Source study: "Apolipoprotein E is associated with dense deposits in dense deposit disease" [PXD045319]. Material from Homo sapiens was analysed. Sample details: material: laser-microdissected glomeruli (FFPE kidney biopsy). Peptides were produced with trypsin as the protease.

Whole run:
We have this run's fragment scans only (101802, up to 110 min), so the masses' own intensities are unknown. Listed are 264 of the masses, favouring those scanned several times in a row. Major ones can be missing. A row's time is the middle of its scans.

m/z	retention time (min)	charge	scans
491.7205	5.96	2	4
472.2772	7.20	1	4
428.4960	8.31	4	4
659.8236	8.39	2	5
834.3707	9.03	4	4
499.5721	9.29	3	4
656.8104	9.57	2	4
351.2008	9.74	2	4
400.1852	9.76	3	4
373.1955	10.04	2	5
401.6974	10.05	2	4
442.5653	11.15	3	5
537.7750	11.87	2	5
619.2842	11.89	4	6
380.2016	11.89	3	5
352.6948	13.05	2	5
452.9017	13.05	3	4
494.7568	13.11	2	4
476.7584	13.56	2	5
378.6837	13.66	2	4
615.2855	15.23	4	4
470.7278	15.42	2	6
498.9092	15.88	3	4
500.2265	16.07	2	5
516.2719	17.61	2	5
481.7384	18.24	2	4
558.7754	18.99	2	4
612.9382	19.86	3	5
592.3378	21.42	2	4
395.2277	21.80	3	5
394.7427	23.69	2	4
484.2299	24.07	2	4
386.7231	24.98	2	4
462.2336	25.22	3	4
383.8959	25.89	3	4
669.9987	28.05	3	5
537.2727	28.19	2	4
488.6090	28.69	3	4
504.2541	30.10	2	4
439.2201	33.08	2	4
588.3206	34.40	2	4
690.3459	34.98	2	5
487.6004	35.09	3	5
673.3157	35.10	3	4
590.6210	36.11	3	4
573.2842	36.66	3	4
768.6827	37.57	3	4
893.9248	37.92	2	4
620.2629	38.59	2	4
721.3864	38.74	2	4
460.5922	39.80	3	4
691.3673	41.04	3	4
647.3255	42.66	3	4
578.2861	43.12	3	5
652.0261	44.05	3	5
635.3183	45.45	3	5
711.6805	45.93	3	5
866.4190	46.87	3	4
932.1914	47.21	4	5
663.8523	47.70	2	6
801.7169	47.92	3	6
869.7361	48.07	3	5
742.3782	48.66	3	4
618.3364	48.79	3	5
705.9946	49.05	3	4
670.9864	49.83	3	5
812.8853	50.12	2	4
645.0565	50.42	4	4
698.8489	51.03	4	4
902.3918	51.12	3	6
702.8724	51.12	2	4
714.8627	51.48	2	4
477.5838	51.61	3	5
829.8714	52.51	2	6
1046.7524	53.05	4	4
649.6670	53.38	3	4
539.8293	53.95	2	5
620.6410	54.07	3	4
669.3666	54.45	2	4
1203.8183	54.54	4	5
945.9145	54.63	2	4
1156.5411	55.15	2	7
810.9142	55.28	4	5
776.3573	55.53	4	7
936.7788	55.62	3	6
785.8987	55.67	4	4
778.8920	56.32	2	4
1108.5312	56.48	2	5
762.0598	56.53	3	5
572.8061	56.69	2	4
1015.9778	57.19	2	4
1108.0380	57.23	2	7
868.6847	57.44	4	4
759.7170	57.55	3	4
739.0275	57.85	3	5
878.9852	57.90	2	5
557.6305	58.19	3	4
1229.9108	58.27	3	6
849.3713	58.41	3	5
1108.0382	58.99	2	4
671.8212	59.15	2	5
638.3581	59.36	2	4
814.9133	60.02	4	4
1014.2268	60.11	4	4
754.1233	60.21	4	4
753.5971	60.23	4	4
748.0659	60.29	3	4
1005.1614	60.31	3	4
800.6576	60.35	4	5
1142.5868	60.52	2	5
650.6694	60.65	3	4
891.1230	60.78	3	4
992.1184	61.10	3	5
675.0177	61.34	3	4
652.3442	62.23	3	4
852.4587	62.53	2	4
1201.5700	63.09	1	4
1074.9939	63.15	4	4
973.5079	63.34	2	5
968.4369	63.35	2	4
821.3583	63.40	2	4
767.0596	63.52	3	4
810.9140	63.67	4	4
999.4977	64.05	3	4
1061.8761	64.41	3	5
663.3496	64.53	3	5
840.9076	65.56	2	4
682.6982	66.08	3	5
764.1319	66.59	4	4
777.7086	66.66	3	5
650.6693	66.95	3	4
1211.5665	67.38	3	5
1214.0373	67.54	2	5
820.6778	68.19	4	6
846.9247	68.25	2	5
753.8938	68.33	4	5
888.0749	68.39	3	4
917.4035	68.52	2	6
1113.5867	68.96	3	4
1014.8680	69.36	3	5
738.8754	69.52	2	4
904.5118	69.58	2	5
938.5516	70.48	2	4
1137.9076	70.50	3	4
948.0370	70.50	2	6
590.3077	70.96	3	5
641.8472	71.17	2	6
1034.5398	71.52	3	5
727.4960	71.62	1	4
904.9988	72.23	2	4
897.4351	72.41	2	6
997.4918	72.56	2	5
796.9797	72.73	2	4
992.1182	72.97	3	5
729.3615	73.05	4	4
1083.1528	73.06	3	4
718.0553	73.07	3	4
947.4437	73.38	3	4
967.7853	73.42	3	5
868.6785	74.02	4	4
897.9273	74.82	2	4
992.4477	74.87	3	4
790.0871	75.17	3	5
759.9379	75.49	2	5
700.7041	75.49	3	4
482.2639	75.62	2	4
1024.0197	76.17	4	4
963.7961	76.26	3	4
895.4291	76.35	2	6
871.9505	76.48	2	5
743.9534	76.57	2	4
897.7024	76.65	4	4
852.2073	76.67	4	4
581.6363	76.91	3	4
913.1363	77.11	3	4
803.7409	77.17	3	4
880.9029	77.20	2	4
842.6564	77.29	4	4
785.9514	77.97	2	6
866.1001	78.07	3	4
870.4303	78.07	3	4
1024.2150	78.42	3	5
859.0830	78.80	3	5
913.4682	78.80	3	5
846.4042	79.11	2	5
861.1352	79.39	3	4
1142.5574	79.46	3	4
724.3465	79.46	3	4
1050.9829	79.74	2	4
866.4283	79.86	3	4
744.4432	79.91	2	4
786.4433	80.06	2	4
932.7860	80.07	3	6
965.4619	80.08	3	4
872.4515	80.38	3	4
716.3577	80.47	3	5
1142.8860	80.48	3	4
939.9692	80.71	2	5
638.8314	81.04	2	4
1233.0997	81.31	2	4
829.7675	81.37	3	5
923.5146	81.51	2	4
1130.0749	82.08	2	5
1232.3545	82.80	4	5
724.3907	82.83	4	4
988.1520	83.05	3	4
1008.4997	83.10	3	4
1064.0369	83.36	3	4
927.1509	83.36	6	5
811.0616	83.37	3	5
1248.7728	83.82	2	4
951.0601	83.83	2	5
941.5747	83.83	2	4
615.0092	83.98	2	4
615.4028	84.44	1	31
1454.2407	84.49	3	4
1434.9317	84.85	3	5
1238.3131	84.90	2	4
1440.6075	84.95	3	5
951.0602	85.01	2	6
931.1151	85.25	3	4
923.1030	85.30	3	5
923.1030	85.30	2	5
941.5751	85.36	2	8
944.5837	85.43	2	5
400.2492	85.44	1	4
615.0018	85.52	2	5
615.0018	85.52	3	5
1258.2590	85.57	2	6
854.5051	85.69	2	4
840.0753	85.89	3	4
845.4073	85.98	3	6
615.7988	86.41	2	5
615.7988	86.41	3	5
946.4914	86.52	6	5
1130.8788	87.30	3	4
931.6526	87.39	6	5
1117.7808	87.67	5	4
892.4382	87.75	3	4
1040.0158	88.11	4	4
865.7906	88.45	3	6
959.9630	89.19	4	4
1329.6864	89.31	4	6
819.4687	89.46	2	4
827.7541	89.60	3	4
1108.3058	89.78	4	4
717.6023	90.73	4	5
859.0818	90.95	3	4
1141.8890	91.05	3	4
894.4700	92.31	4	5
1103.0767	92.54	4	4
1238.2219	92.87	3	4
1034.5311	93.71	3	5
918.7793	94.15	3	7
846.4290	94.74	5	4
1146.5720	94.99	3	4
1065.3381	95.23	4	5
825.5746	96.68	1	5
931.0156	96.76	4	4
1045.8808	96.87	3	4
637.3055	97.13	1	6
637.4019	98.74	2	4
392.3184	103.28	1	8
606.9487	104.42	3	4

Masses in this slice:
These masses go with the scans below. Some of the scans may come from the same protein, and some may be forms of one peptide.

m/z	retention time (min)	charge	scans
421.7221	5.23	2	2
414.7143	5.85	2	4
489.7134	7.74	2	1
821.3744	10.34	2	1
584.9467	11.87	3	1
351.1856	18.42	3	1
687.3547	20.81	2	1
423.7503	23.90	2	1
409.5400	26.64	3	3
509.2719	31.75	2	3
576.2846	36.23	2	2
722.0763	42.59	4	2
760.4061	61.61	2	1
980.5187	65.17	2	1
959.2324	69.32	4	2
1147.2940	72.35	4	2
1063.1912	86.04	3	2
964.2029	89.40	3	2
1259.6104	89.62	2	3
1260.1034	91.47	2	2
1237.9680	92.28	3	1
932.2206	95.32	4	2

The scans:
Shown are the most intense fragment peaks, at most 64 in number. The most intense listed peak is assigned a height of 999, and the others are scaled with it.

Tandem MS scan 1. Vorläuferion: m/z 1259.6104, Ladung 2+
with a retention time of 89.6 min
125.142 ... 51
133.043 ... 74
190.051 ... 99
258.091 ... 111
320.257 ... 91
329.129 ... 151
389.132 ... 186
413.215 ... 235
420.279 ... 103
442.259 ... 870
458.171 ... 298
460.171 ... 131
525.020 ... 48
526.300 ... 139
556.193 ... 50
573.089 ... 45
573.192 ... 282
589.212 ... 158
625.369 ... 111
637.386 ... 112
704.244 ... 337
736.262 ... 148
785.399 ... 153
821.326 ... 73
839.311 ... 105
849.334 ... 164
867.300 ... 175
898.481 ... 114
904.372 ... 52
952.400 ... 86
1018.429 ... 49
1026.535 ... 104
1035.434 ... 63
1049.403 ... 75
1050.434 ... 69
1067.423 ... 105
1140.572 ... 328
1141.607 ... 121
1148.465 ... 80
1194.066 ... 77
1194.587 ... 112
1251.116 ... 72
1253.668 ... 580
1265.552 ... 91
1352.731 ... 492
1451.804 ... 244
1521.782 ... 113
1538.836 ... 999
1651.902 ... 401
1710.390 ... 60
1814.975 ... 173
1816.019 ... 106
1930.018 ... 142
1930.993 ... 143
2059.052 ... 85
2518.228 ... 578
Hits:
1. MPC[Carbamidomethyl]AEDYLSVVLNQLC[Carbamidomethyl]VLHEK	secure, 99%
From: Albumin (ALB, P02768)
Peak annotations:
y13	1538.836
y10	1253.668
precursor	2518.228
y11	1352.731
y14	1651.902
b6	704.244
y9	1140.572
int PC[Carbamidomethyl]AE	458.171
y12	1451.804
y3	413.215
b3	389.132
b7	867.300
y15	1814.975
b5	589.212
y6	785.399
int PC[Carbamidomethyl]A	329.129
int PC[Carbamidomethyl]AEDY	736.262
y16	1930.018
y4	526.300
b4	460.171
y7	898.481
y5	625.369
int PC[Carbamidomethyl]	258.091
a7	839.311
b9	1067.423
y8	1026.535
b11	1265.552
y17	2059.052
b10-H2O	1148.465
b9-H2O	1049.403
imm(C(cam))	133.043
precursor-NH3 2+	1251.116

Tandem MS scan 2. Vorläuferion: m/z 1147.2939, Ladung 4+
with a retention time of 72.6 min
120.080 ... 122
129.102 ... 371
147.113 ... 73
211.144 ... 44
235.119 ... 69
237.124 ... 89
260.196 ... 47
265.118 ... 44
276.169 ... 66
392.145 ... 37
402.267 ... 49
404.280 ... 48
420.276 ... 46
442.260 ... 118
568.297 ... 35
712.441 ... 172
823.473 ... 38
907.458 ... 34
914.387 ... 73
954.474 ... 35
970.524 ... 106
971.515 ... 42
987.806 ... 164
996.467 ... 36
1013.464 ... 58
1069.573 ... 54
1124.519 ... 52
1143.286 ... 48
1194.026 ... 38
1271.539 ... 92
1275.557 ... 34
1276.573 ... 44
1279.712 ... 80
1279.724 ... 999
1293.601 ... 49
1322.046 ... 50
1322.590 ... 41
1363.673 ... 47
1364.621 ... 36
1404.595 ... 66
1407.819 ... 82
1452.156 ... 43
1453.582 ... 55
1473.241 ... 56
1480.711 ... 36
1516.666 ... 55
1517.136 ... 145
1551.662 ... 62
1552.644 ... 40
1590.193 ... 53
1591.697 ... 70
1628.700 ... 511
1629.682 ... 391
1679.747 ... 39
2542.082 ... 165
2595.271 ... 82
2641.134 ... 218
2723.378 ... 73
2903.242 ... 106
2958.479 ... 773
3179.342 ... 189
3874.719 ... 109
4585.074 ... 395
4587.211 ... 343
Hits:
1. TYETTLEK[Acetyl]C[Carbamidomethyl]C[Carbamidomethyl]AAADPHEC[Carbamidomethyl]YAKVFDEFKPLVEEPQNLIK	outside chance, 20%
2. TYETTLEKC[Carbamidomethyl]C[Carbamidomethyl]AAADPHEC[Carbamidomethyl]YAK[Acetyl]VFDEFKPLVEEPQNLIK	outside chance, 15%
From: Albumin (ALB, P02768), if the peptide is right
Peak annotations (first sequence):
y11	1279.724
y1-H2O	129.102
b22	2641.134
b26	3179.342
y6	712.441
b21	2542.082
imm(F)	120.080
b32	3874.719
b24	2903.242
y8	970.524
b21 2+	1271.539
a2	237.124
y12	1407.819
y1	147.113
b12-NH3	1453.582
b26 2+	1590.193
y2	260.196
b2	265.118
y7-H2O	823.473
int FDE	392.145
int PLVEE	568.297

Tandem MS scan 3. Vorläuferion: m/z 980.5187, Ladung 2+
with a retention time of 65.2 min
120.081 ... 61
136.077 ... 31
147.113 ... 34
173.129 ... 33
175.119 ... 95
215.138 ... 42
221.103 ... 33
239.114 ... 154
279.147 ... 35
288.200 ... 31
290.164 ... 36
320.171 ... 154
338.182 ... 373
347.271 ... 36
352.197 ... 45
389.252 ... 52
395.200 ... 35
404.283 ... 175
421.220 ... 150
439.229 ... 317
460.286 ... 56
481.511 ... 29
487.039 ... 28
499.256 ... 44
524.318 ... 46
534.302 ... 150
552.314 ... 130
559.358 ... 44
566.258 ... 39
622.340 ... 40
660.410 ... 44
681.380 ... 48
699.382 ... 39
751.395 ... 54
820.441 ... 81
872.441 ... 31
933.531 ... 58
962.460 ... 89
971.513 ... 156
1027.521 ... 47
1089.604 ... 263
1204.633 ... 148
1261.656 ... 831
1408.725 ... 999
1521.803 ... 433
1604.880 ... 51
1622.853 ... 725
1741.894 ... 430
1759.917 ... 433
Hits:
1. SLHTLFGDK[Formyl]LC[Carbamidomethyl]TVATLR	probable, 90%
From: Albumin (ALB, P02768)
Peak annotations:
y12	1408.725
y11	1261.656
y14	1622.853
y13	1521.803
y15	1759.917
y15-H2O	1741.894
b3	338.182
b4	439.229
y9	1089.604
precursor-H2O 2+	971.513
int HT	239.114
b3-H2O	320.171
b4-H2O	421.220
b5-H2O	534.302
y10	1204.633
b5	552.314
y1	175.119
y7	820.441
imm(F)	120.081
y8	933.531
y4	460.286
y3	389.252
b6-H2O	681.380
b9	1027.521
a5	524.318
int LHT	352.197
y6	660.410
y5	559.358
int TL	215.138
b6	699.382
int HT-H2O	221.103
a2	173.129
y2	288.200

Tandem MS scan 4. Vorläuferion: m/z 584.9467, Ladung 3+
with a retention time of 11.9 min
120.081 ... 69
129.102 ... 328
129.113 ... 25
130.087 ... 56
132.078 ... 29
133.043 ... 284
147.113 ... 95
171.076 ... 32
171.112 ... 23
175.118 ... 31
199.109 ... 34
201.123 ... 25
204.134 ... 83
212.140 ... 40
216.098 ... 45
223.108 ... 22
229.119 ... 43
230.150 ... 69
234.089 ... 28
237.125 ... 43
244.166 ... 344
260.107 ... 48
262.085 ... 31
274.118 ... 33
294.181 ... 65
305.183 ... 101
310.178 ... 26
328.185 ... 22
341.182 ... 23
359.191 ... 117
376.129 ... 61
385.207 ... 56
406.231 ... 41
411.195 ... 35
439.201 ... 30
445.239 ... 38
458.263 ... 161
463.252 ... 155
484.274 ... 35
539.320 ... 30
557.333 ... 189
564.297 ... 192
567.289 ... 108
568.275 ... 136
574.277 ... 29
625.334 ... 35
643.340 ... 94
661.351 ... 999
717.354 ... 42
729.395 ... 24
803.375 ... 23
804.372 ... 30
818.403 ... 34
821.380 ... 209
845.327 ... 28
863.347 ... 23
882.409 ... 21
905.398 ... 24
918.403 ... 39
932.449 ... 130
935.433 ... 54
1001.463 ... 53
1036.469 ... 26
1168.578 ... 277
Hits:
1. TKEVVC[Carbamidomethyl]TNC[Carbamidomethyl]PTGTTGK	secure, 99%
From: Laminin subunit gamma-1 (LAMC1, P11047)
Peak annotations:
y7	661.351
y1-H2O	129.102
imm(C(cam))	133.043
y8	821.380
y6	564.297
b5	557.333
b4	458.263
y5	463.252
b8	932.449
b3	359.191
y3	305.183
y1	147.113
y7-H2O	643.340
y2	204.134
b2	230.150
int C[Carbamidomethyl]TN	376.129
y1-NH3	130.087
y9	935.433
int VC[Carbamidomethyl]	260.107
int TN	216.098
int EV	229.119
b6	717.354
y4	406.231
b2-H2O	212.140
y9-NH3	918.403
y5-H2O	445.239
y8 2+	411.195
int PT	199.109
b7	818.403
int C[Carbamidomethyl]T	262.085
b5-H2O	539.320
int C[Carbamidomethyl]T-CO	234.089
int EVV-H2O	310.178
y10	1036.469
int EV-CO	201.123
b3-H2O	341.182
y8-H2O	803.375
int PT-CO	171.112
int EVV	328.185

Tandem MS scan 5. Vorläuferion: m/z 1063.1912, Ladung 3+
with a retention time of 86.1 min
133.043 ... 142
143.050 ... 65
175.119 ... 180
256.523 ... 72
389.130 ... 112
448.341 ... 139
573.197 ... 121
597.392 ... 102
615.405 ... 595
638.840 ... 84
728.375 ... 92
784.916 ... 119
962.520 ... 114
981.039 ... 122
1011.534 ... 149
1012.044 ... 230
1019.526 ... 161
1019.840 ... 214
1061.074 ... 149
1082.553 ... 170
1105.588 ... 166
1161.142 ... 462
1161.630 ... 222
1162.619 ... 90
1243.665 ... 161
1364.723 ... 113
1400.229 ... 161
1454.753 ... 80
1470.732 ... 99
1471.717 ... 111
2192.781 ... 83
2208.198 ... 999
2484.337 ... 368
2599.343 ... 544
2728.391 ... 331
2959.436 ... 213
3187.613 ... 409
Hits:
1. MPC[Carbamidomethyl]AEDYLSVVLNQLC[Carbamidomethyl]VLHEK[Methyl]TPVSDR	outside chance, 25%
2. MPC[Carbamidomethyl]AEDYLSVVLNQLC[Carbamidomethyl]VLHE[Methyl]KTPVSDR	outside chance, 5%
From: Albumin (ALB, P02768), if the peptide is right
Peak annotations (first sequence):
y19	2208.198
y22	2599.343
y20 2+	1161.142
y21	2484.337
y23	2728.391
y17 2+ isotope	1012.044
y25	2959.436
y1	175.119
y9	1082.553
y24 2+	1400.229
y18 2+	1061.074
y17 2+	1011.534
imm(C(cam))	133.043
int PC[Carbamidomethyl]AED	573.197
y23 2+	1364.723
b3	389.130
y25-NH3 2+	1471.717
y12	1454.753

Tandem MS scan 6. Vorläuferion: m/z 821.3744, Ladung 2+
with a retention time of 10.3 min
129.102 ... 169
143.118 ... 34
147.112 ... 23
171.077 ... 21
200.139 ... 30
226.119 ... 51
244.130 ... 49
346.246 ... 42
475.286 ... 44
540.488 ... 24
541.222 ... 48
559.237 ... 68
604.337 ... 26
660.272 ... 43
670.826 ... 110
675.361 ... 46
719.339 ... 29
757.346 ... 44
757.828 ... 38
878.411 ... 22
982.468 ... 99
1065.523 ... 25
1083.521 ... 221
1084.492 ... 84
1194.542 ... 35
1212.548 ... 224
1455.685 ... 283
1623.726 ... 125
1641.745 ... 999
Hits:
1. ADDKETC[Carbamidomethyl]FAEEGK[Methyl]K	probable, 85%
From: Albumin (ALB, P02768)
Peak annotations:
precursor	1641.745
y12	1455.685
y10	1212.548
y9	1083.521
y1-H2O	129.102
y11 2+	670.826
y8	982.468
b5	559.237
int DK	244.130
b5-H2O	541.222
y6	675.361
y4	475.286
b6	660.272
y3	346.246
y10-H2O	1194.542
int GK[Methyl]	200.139
y12-H2O 2+	719.339
y5	604.337
y9-H2O	1065.523
y1	147.112

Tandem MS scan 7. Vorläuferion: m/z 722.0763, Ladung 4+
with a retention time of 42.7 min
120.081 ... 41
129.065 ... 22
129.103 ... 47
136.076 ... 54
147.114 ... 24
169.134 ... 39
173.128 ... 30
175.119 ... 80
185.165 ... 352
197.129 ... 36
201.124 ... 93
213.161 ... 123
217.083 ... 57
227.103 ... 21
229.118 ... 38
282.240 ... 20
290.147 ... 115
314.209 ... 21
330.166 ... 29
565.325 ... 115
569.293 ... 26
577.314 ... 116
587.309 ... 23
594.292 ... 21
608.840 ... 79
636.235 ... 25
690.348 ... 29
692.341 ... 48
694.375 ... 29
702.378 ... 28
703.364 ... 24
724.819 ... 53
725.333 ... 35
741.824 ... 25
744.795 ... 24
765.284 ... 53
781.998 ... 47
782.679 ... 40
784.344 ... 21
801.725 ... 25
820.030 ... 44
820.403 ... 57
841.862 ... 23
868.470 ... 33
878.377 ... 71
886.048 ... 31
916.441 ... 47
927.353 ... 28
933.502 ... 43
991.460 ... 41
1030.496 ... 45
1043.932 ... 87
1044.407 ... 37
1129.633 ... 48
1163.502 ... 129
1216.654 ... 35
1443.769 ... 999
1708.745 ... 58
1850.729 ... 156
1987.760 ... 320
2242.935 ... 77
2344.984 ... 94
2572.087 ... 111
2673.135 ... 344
Hits:
1. LVTDLTK[Formyl]VHTEC[Carbamidomethyl]C[Carbamidomethyl]HGDLLEC[Carbamidomethyl]ADDR	probable, 85%
From: Albumin (ALB, P02768)
Peak annotations:
a2	185.165
y22	2673.135
y16	1987.760
y15	1850.729
y10	1163.502
b2	213.161
y2	290.147
y21	2572.087
int VT	201.124
y17 2+	1043.932
y1	175.119
y18	2242.935
y7	878.377
int TD	217.083
y6	765.284
y19 3+	781.998
y8	991.460
int DL	229.118
int VT-CO	173.128
int TDL	330.166
y5	636.235
b3	314.209

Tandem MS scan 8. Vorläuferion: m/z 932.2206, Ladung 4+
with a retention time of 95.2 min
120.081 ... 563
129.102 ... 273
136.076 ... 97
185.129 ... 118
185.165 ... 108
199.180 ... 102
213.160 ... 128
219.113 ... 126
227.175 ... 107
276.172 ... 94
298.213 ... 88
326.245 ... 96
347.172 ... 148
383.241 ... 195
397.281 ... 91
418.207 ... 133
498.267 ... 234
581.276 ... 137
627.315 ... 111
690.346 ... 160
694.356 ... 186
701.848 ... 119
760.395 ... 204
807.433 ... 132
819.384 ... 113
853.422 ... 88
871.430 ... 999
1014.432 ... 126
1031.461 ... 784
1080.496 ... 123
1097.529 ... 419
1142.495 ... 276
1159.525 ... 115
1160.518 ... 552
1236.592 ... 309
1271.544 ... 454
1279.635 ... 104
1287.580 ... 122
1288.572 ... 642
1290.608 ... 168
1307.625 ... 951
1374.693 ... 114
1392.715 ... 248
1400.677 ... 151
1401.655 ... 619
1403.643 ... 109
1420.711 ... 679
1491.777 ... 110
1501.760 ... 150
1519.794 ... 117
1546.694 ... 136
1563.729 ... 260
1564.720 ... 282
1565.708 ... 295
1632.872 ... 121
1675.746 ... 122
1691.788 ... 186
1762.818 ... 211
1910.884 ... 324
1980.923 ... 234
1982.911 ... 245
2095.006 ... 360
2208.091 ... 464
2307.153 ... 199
Hits:
1. FKDLGEENFK[Formyl]ALVLIAFAQYLQQC[Carbamidomethyl]PFEDHVK	probable, 90%
From: Albumin (ALB, P02768)
Peak annotations:
y7	871.430
b11	1307.625
y8	1031.461
b12	1420.711
imm(F)	120.081
b10	1236.592
y12 isotope	1564.720
y9-NH3	1142.495
y1-H2O	129.102
y12	1563.729
a12	1392.715
y4	498.267
y16	1980.923
y14	1762.818
b13 2+	760.395
y3	383.241
y13	1691.788
b11-NH3	1290.608
b6	690.346
y11	1400.677
b13-H2O	1501.760
int FAQ	347.172
y12-NH3	1546.694
int NFK[Formyl]	418.207
int LV	213.160
int AF	219.113
y8-NH3	1014.432
b9	1080.496
y10	1287.580
b14	1632.872
b12-H2O 2+	701.848
int AL	185.129
b13	1519.794
y9	1159.525
b7	819.384
y5	627.315
a13	1491.777
int LV-CO	185.165
int LI	227.175
a11	1279.635
int LI-CO	199.180
imm(Y)	136.076
int LVL	326.245
b2	276.172
int ALVL	397.281
int LIA	298.213
y7-H2O	853.422

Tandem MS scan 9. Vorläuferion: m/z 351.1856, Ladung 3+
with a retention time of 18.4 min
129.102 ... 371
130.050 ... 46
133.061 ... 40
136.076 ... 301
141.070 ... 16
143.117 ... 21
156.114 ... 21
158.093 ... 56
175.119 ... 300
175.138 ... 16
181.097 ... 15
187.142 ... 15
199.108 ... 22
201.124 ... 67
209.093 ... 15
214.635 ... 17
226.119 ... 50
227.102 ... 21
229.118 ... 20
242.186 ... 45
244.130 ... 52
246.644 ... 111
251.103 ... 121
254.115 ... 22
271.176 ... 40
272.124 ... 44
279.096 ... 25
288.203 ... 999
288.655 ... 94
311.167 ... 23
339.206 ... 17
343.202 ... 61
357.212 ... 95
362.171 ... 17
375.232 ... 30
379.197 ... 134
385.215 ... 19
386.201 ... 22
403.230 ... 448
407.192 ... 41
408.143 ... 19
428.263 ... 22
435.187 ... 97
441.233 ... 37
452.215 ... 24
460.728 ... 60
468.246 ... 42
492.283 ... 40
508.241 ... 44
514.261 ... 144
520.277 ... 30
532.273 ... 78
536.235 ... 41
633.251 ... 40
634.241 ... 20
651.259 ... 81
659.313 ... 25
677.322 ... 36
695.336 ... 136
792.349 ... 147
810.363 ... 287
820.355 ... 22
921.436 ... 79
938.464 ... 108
Hits:
1. LKDYEDLR	secure, 99%
From: Laminin subunit gamma-1 (LAMC1, P11047)
Peak annotations:
y2	288.203
y3	403.230
imm(Y)	136.076
y1	175.119
y6	810.363
y6-H2O	792.349
y4-H2O	514.261
y5	695.336
int DY-CO	251.103
y7	938.464
b3	357.212
y7-NH3	921.436
y4	532.273
int DL-CO	201.124
y7-H2O 2+	460.728
y1-NH3	158.093
int KD	244.130
b2	242.186
int KDYE	536.235
int KDY	407.192
y2-NH3	271.176
a4	492.283
y5-H2O	677.322
b4	520.277
int DY	279.096
y3-NH3	386.201
int DL	229.118
int DYE	408.143
y3-H2O	385.215
b3-H2O	339.206

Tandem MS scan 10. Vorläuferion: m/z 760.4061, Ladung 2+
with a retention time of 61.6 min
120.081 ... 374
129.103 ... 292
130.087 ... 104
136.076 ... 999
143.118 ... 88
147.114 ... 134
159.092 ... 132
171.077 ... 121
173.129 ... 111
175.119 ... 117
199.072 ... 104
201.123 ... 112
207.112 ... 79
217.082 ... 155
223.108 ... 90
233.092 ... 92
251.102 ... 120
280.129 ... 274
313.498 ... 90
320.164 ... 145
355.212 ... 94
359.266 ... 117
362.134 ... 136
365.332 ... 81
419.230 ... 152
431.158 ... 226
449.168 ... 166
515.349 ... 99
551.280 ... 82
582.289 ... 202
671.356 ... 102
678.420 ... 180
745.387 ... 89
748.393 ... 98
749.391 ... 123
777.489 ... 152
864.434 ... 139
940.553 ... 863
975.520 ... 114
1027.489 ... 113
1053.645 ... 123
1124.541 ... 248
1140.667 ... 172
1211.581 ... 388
Hits:
1. ESYSIYVYK[Formyl]VLK	probable, 90%
From: Histone H2B type 1-J (H2BC11, P06899) (or a close relative)
Peak annotations:
imm(Y)	136.076
y7	940.553
y1-H2O	129.103
y5	678.420
y9	1140.667
b4-H2O	449.168
b2	217.082
y6	777.489
int VYK[Formyl]	419.230
b3-H2O	362.134
y1	147.114
y8	1053.645
int SY	251.102
y3	359.266
int SI	201.123
int SI-CO	173.129
y1-NH3	130.087
b2-H2O	199.072
y4	515.349
int SY-H2O	233.092
int SY-CO	223.108

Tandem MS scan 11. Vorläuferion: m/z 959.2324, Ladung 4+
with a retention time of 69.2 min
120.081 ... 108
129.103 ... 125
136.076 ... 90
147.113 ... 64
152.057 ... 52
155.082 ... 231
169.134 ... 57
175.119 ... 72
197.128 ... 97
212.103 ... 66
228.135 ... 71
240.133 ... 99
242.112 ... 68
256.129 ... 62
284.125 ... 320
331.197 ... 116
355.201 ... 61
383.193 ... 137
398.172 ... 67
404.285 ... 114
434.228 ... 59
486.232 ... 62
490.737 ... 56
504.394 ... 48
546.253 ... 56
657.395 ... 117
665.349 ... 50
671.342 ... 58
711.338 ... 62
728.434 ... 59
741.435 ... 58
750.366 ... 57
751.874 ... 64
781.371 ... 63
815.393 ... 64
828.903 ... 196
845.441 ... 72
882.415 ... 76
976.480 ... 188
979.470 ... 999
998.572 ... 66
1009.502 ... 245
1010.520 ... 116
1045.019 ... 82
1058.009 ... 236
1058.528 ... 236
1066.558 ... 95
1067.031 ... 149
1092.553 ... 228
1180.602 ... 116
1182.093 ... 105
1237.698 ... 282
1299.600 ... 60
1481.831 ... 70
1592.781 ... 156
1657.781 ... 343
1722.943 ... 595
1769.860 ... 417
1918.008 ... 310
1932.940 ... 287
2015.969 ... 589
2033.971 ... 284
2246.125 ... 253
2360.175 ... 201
Hits:
1. LGTIRPSSSVM[Oxidation]NMHEIYTVLNPGEVLPTAFEASEK	uncertain, 50%
2. LGTIRPSSSVMNM[Oxidation]HEIYTVLNPGEVLPTAFEASEK	outside chance, 35%
From: Tubulointerstitial nephritis antigen-like (TINAGL1, Q9GZM7)
Peak annotations (first sequence):
y9	979.470
b18-H2O	2015.969
b16	1769.860
int PGE	284.125
b17	1932.940
b18	2033.971
b20	2246.125
b19-NH3 2+	1058.528
b19-H2O 2+	1058.009
int PG	155.082
y10	1092.553
b21	2360.175
b15 2+	828.903
b15-CH4SO	1592.781
b19 2+	1067.031
int PGEV	383.193
y1-H2O	129.103
b21 2+	1180.602
imm(F)	120.081
imm(Y)	136.076
y8	882.415
int LN	228.135
int NP	212.103
b10	998.572
y1	147.113
y7	781.371
y4	434.228
int PTAFE	546.253

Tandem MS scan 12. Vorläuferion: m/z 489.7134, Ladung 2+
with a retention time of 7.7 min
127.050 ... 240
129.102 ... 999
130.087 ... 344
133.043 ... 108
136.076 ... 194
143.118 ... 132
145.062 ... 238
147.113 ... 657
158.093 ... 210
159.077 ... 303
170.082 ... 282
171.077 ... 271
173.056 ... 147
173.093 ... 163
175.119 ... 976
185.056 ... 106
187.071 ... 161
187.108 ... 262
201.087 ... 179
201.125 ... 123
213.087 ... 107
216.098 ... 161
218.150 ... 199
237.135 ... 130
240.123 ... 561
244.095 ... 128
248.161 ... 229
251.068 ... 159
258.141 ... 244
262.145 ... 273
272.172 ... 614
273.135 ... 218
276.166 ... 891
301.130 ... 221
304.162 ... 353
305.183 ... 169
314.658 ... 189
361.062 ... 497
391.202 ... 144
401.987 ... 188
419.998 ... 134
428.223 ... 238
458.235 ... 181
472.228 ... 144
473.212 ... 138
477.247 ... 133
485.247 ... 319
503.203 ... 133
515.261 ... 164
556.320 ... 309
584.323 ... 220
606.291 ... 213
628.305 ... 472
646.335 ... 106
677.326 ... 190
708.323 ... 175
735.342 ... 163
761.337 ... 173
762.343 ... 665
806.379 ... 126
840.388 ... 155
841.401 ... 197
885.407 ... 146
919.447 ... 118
Hits:
1. GDAEEMAQK	secure, 99%
From: Band 4.1-like protein 2 (EPB41L2, O43491)
Peak annotations:
y1-H2O	129.102
y1	147.113
y1-NH3	130.087
y2-NH3	258.141
a2	145.062
y5	606.291
y6	735.342
a3	216.098
b2	173.056
y4	477.247
b3	244.095
y7	806.379

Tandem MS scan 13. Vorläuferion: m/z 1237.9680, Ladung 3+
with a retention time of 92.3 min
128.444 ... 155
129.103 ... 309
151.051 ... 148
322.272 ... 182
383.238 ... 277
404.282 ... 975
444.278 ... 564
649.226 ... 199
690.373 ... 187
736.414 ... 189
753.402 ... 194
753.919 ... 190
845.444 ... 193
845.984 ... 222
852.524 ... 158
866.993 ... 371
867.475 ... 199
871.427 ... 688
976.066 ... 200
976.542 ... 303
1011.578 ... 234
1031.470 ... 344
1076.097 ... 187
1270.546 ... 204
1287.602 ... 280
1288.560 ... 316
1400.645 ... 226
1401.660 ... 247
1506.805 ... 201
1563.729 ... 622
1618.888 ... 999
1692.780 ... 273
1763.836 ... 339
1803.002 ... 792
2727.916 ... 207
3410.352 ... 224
Hits:
1. FK[Methyl]DLGEENFKALVLIAFAQYLQQC[Carbamidomethyl]PFEDHVK	outside chance, 15%
2. FKDLGEENFK[Methyl]ALVLIAFAQYLQQC[Carbamidomethyl]PFEDHVK	outside chance, 15%
From: Albumin (ALB, P02768), if the peptide is right
Peak annotations (first sequence):
b14	1618.888
b16	1803.002
y7	871.427
y12	1563.729
y8	1031.470
y1-H2O	129.103
y10	1287.602
y3	383.238
y11 isotope	1401.660
y11	1400.645
y10-NH3	1270.546
b13 2+	753.402

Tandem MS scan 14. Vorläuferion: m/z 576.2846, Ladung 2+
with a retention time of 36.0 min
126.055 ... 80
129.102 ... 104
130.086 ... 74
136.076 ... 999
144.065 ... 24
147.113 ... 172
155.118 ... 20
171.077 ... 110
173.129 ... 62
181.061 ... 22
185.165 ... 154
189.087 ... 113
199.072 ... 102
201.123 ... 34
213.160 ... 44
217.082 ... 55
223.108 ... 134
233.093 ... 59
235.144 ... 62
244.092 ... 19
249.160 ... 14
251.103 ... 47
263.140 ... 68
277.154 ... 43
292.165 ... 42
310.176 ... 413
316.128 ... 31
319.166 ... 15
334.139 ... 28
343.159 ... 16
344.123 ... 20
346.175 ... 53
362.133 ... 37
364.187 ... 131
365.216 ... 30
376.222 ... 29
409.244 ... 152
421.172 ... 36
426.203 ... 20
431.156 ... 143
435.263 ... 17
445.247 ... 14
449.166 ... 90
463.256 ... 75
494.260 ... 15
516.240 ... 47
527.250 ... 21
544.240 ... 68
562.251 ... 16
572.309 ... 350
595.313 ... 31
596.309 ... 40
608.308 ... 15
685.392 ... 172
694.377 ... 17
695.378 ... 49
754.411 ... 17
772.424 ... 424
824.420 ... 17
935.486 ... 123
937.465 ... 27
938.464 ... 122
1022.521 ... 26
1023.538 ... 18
Relative to scan 10, the neutral mass is about 368.24 Da lighter. Recurring here: that scan's b2 and y1. Moved by the same mass: scan 10's y5 to 310.176 (y2 here), y6 to 409.244 (y3 here), y7 to 572.309 (y4 here), y8 to 685.392 (y5 here), y9 to 772.424 (y6 here).
Hits:
1. ESYSIYVYK	secure, 99%
From: Histone H2B type 1-J (H2BC11, P06899) (or a close relative)
Peak annotations:
imm(Y)	136.076
y6	772.424
y2	310.176
y4	572.309
y5	685.392
y1	147.113
y3	409.244
int SY-CO	223.108
int YSI	364.187
y7	935.486
a2	189.087
y1-H2O	129.102
b2-H2O	199.072
b4-H2O	449.166
int SIYV	463.256
y1-NH3	130.086
int YV	263.140
int YV-CO	235.144
int SI-CO	173.129
int SY-H2O	233.093
b2	217.082
int YSI-H2O	346.175
int SY	251.103
int IY	277.154
y2-H2O	292.165
b3-H2O	362.133
int SI	201.123
int IYV	376.222
y8	1022.521
int YSIY	527.250
int YVY	426.203
y6-H2O	754.411
b5-H2O	562.251
int IY-CO	249.160

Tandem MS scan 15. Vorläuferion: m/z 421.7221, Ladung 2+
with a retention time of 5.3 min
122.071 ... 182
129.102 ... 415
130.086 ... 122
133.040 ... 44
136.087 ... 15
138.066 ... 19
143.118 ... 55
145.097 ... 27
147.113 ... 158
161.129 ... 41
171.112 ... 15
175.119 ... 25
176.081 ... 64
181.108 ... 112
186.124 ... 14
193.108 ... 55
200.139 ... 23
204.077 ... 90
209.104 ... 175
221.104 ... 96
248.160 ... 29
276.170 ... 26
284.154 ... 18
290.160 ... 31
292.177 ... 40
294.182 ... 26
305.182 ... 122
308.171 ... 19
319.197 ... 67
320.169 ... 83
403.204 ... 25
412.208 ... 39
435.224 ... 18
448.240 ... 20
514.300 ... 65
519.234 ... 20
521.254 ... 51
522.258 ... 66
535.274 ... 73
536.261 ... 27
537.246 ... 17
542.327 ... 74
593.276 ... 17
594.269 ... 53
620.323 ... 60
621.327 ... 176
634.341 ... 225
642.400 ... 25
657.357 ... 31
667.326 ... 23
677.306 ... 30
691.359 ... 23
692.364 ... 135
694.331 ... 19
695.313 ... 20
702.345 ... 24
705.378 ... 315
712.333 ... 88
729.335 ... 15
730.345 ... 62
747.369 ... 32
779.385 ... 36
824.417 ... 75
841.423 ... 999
Hits:
1. HAVSE[Methyl]GTK	probable, 85%
From: Histone H2B type 1-J (H2BC11, P06899) (or a close relative)
Peak annotations:
y1-H2O	129.102
y7	705.378
y6	634.341
b2	209.104
y1	147.113
y1-NH3	130.086
y3	305.182
a2	181.108
y5	535.274
b3-H2O	290.160
y2	248.160
y4	448.240
b3	308.171

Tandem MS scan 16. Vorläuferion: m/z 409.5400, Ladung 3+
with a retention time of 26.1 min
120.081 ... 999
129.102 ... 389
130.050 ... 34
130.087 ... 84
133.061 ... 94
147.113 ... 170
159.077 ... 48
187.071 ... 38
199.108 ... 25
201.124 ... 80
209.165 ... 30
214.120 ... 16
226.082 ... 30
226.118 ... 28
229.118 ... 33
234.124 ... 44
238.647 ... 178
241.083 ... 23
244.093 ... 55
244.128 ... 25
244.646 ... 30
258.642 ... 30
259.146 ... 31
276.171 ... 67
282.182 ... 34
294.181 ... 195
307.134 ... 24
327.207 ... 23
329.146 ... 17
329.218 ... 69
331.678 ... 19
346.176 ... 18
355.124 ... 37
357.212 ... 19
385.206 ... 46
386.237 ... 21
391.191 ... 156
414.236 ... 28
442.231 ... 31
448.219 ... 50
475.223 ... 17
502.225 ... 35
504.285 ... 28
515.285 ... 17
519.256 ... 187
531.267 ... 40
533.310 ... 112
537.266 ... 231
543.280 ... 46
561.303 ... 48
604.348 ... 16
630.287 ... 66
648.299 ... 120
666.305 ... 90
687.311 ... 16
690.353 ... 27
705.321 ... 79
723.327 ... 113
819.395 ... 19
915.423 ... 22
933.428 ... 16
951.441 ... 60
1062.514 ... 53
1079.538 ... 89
Against scan 8, the neutral mass is about 2499.26 Da lighter. Shared peaks include that scan's b2, b6 and b7.
Hits:
1. FKDLGEENFK	secure, 99%
From: Albumin (ALB, P02768)
Peak annotations:
imm(F)	120.081
y1-H2O	129.102
y4	537.266
y2	294.181
y4-H2O	519.256
y1	147.113
b3	391.191
y5-H2O	648.299
y6	723.327
a5	533.310
y5	666.305
y9	1079.538
y1-NH3	130.087
int DL-CO	201.124
y6-H2O	705.321
b2	276.171
y8	951.441
int EN	244.093
y9-NH3	1062.514
int GE-CO	159.077
b5	561.303
y9-H2O 2+	531.267
int GE	187.071
int DL	229.118
b2-NH3	259.146
int EN-H2O	226.082
b4	504.285
int KDLG	414.236
b6	690.353
b4-NH3 2+	244.128
b8-H2O	915.423
b7	819.395
int KDL	357.212
b8	933.428

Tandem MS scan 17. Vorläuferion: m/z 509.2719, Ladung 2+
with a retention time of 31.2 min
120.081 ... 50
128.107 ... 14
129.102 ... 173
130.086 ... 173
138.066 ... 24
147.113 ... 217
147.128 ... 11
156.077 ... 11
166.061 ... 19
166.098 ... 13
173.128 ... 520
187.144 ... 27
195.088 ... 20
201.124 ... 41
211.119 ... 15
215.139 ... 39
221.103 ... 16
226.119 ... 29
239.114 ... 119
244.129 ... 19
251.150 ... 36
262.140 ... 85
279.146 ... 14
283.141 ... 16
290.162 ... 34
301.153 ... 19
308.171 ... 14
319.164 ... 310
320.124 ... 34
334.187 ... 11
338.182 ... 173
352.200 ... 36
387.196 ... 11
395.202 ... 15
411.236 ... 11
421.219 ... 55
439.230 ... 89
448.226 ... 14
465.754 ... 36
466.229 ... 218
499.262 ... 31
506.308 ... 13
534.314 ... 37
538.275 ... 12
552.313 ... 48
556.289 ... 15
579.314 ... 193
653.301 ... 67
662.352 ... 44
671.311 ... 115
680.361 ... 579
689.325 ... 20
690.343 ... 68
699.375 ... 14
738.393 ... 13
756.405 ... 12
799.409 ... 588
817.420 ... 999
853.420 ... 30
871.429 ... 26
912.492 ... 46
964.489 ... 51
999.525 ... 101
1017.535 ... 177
Against scan 3, this peptide measures about 942.49 Da lighter. The peaks in common include scan 3's b3, b4, b5 and b6. Shifted by that mass: scan 3's y9 to 147.113 (y1 here), y10 to 262.140 (y2 here), y11 to 319.164 (y3 here), y12 to 466.229 (y4 here), y13 to 579.314 (y5 here).
Hits:
1. SLHTLFGDK	secure, 99%
From: Albumin (ALB, P02768)
Peak annotations:
y7	817.420
y7-H2O	799.409
y6	680.361
a2	173.128
y3	319.164
y4	466.229
y1	147.113
y5	579.314
precursor	1017.535
y1-NH3	130.086
y1-H2O	129.102
b3	338.182
int HT	239.114
b4	439.230
y2	262.140
b4-H2O	421.219
imm(F)	120.081
b5	552.313
y8-H2O	912.492
y6-H2O	662.352
b2	201.124
int TL	215.139
int LH	251.150
y8 2+	465.754
int LHT	352.200
y5 2+	290.162
int FGD	320.124
b8-H2O	853.420
int TL-CO	187.144
b8	871.429
y2-H2O	244.129
y3-H2O	301.153
int HT-H2O	221.103
int HT-CO	211.119
b6	699.375
b7-H2O	738.393
b7	756.405
int LHT-H2O	334.187
a4	411.236

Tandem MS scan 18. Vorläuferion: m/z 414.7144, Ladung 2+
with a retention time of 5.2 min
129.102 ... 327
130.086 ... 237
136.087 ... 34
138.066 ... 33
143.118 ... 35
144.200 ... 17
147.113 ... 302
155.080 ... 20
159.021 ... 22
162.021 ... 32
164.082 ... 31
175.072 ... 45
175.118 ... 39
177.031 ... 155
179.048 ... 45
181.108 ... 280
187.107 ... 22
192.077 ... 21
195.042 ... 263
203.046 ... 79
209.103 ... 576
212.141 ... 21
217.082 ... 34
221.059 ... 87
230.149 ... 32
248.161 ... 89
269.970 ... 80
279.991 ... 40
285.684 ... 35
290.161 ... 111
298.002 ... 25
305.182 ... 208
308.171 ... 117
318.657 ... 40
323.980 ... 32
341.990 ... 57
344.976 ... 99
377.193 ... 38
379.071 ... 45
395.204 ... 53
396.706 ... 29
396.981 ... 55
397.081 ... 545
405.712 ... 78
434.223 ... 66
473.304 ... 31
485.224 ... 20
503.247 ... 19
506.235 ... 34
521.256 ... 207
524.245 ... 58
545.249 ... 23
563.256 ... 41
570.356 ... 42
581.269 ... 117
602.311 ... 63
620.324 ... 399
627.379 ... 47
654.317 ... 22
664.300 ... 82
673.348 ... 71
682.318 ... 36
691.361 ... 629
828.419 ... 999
Relative to scan 15, the neutral mass is about 14.02 Da lighter. Shared peaks include that scan's b2, b3, y1, y2 and y3. Shifted by that mass: scan 15's y4 to 434.223, y5 to 521.256, y6 to 620.324, y7 to 691.361.
Hits:
1. HAVSEGTK	secure, 99%
From: Histone H2B type 1-J (H2BC11, P06899) (or a close relative)
Peak annotations:
precursor	828.419
y7	691.361
b2	209.103
y6	620.324
y1-H2O	129.102
y1	147.113
a2	181.108
y1-NH3	130.086
y3	305.182
y5	521.256
b6	581.269
b3	308.171
b3-H2O	290.161
y2	248.161
b7-H2O	664.300
precursor-H2O 2+	405.712
y7-H2O	673.348
y4	434.223
y6-H2O	602.311
b5	524.245
b4	395.204
b6-H2O	563.256
b4-H2O	377.193
b7	682.318
int SE	217.082
b5-H2O	506.235
y2-H2O	230.149
int VS	187.107
a7	654.317
y5-H2O	503.247

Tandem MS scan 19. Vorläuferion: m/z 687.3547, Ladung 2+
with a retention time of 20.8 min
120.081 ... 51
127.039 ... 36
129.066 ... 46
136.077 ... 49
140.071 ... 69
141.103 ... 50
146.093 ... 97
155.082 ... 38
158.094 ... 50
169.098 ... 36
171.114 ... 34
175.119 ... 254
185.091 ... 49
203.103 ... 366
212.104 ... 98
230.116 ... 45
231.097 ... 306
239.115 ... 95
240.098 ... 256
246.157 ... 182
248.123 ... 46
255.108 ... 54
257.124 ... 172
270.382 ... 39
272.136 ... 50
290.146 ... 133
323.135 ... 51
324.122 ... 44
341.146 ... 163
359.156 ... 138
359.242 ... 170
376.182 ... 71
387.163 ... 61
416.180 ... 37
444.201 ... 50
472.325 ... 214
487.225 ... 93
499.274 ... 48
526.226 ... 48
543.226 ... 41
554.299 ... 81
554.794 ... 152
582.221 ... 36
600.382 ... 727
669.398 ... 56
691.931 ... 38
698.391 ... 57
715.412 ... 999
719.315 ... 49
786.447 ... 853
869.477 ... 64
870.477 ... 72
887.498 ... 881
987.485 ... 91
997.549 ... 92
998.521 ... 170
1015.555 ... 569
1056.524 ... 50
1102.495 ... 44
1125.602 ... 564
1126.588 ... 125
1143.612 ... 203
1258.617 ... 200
Hits:
1. TEQQTADQLLAR	secure, 99%
From: Laminin subunit gamma-1 (LAMC1, P11047)
Peak annotations:
y6	715.412
y8	887.498
y7	786.447
y5	600.382
y9	1015.555
y10-H2O	1125.602
a2	203.103
b2	231.097
y1	175.119
y4	472.325
y10	1143.612
y2	246.157
int QQ	257.124
y3	359.242
y9-NH3	998.521
b3-H2O	341.146
b3	359.156
y10-NH3	1126.588
int QT-H2O	212.104
y9-H2O	997.549
y8-NH3	870.477
y6-NH3	698.391
y1-NH3	158.094
y9-H2O 2+	499.274
int QT	230.116
int QTAD	416.180

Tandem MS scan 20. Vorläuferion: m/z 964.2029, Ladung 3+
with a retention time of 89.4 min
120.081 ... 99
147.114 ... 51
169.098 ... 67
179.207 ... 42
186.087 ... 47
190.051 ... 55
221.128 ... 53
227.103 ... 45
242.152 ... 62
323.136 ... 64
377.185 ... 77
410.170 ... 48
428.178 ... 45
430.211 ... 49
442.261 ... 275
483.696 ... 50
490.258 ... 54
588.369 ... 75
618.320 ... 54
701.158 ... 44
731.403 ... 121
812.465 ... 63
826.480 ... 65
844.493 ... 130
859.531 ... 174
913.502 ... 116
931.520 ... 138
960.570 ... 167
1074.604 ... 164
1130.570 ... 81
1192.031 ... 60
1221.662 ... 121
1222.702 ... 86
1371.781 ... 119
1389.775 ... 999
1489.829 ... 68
Hits:
1. TFQLQLLSPSSSIVPAFNTGTITQVIK	secure, 99%
From: AP-1 complex subunit gamma-1 (AP1G1, O43747)
Peak annotations:
y13	1389.775
int QLLS	442.261
y8	859.531
y9	960.570
y10	1074.604
b8	931.520
b7	844.493
b6	731.403
y11	1221.662
y13-H2O	1371.781
b8-H2O	913.502
imm(F)	120.081
b3	377.185
y5	588.369
int PA	169.098
b7-H2O	826.480
b5	618.320
b4	490.258
a2	221.128
y1	147.114

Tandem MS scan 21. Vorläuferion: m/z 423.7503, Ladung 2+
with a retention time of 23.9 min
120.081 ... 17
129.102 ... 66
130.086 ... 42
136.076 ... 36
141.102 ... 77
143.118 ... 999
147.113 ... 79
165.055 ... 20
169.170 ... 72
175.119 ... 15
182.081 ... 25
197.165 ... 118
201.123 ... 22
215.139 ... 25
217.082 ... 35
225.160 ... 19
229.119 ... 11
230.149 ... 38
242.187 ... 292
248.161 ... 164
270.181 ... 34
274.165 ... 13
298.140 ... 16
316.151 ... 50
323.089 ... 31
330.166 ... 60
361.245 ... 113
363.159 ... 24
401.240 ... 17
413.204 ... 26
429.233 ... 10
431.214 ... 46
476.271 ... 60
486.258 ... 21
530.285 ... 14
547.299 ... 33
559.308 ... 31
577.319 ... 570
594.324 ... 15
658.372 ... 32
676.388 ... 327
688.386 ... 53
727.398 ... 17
Hits:
1. [Carbamidomethyl]-LVTDLTK	probable, 85%
From: Albumin (ALB, P02768)
Peak annotations:
a1	143.118
y5	577.319
y6	676.388
a2	242.187
y2	248.161
y3	361.245
y1	147.113
y1-H2O	129.102
int TDL	330.166
y4	476.271
int VTD	316.151
int TDLT	431.214
y1-NH3	130.086
y2-H2O	230.149
int TD	217.082
b2	270.181
y6-H2O	658.372
y5-H2O	559.308
int LT	215.139
int VT	201.123
b4	486.258
int VTD-H2O	298.140
int DL	229.119
int VTDL	429.233

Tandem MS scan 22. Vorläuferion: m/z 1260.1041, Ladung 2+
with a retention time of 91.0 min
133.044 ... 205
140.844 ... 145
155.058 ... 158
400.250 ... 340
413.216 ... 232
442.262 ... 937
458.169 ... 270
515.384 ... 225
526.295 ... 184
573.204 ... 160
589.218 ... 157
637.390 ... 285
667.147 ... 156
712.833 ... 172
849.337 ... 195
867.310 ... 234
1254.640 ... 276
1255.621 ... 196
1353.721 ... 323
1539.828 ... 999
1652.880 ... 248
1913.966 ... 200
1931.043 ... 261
Against scan 1, the neutral mass is about 0.99 Da heavier. Shared peaks include that scan's b5, b7, y3 and y4. Shifted by that mass: that scan's y10 to 1254.640, y11 to 1353.721, y13 to 1539.828, y14 to 1652.880.
Hits:
1. MPC[Carbamidomethyl]AEDYLSVVLN[Deamidated]QLC[Carbamidomethyl]VLHEK	uncertain, 55%
2. MPC[Carbamidomethyl]AEDYLSVVLNQ[Deamidated]LC[Carbamidomethyl]VLHEK	outside chance, 30%
From: Albumin (ALB, P02768)
Peak annotations (first sequence):
y13	1539.828
y11	1353.721
y10	1254.640
int PC[Carbamidomethyl]AE	458.169
y14	1652.880
b7	867.310
y3	413.216
imm(C(cam))	133.044
y16-NH3	1913.966
y4	526.295
b5	589.218

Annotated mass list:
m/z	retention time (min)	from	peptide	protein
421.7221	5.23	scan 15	HAVSE[Methyl]GTK	H2BC11 (or a close relative)
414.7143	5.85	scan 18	HAVSEGTK	H2BC11 (or a close relative)
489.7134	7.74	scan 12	GDAEEMAQK	EPB41L2
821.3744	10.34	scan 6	ADDKETC[Carbamidomethyl]FAEEGK[Methyl]K	ALB
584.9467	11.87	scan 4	TKEVVC[Carbamidomethyl]TNC[Carbamidomethyl]PTGTTGK	LAMC1
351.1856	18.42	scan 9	LKDYEDLR	LAMC1
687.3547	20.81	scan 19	TEQQTADQLLAR	LAMC1
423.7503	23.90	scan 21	[Carbamidomethyl]-LVTDLTK	ALB
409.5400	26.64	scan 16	FKDLGEENFK	ALB
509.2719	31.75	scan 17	SLHTLFGDK	ALB
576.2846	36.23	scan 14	ESYSIYVYK	H2BC11 (or a close relative)
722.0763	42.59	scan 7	LVTDLTK[Formyl]VHTEC[Carbamidomethyl]C[Carbamidomethyl]HGDLLEC[Carbamidomethyl]ADDR	ALB
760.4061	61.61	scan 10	ESYSIYVYK[Formyl]VLK	H2BC11 (or a close relative)
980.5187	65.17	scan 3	SLHTLFGDK[Formyl]LC[Carbamidomethyl]TVATLR	ALB
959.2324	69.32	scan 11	LGTIRPSSSVM[Oxidation]NMHEIYTVLNPGEVLPTAFEASEK (site uncertain)	TINAGL1
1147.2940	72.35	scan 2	TYETTLEK[Acetyl]C[Carbamidomethyl]C[Carbamidomethyl]AAADPHEC[Carbamidomethyl]YAKVFDEFKPLVEEPQNLIK (only a guess)	ALB, if the peptide is right
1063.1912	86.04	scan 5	MPC[Carbamidomethyl]AEDYLSVVLNQLC[Carbamidomethyl]VLHEK[Methyl]TPVSDR (only a guess)	ALB, if the peptide is right
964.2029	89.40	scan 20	TFQLQLLSPSSSIVPAFNTGTITQVIK	AP1G1
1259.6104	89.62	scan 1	MPC[Carbamidomethyl]AEDYLSVVLNQLC[Carbamidomethyl]VLHEK	ALB
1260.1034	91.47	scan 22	MPC[Carbamidomethyl]AEDYLSVVLN[Deamidated]QLC[Carbamidomethyl]VLHEK (site uncertain)	ALB
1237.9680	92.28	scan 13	FK[Methyl]DLGEENFKALVLIAFAQYLQQC[Carbamidomethyl]PFEDHVK (only a guess)	ALB, if the peptide is right
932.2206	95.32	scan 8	FKDLGEENFK[Formyl]ALVLIAFAQYLQQC[Carbamidomethyl]PFEDHVK	ALB

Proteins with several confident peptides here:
- Scans 1, 3, 6, 7, 8, 16, 17, 21 and 22: 8 peptides of Albumin (ALB, P02768). These scans cover residues 35-65, 89-105, 258-281, 470-490 and 585-598 of its 609 residues. Scans 2, 5 and 13 may belong here too.
- Scans 4, 9 and 19: 3 peptides of Laminin subunit gamma-1 (LAMC1, P11047). These scans cover residues 787-802, 1304-1311 and 1330-1341 of its 1609 residues.
- Scans 10, 14, 15 and 18: 3 peptides of Histone H2B type 1-J (H2BC11, P06899). These scans cover residues 36-47 and 110-117 of its 126 residues. Each could also come from a close relative.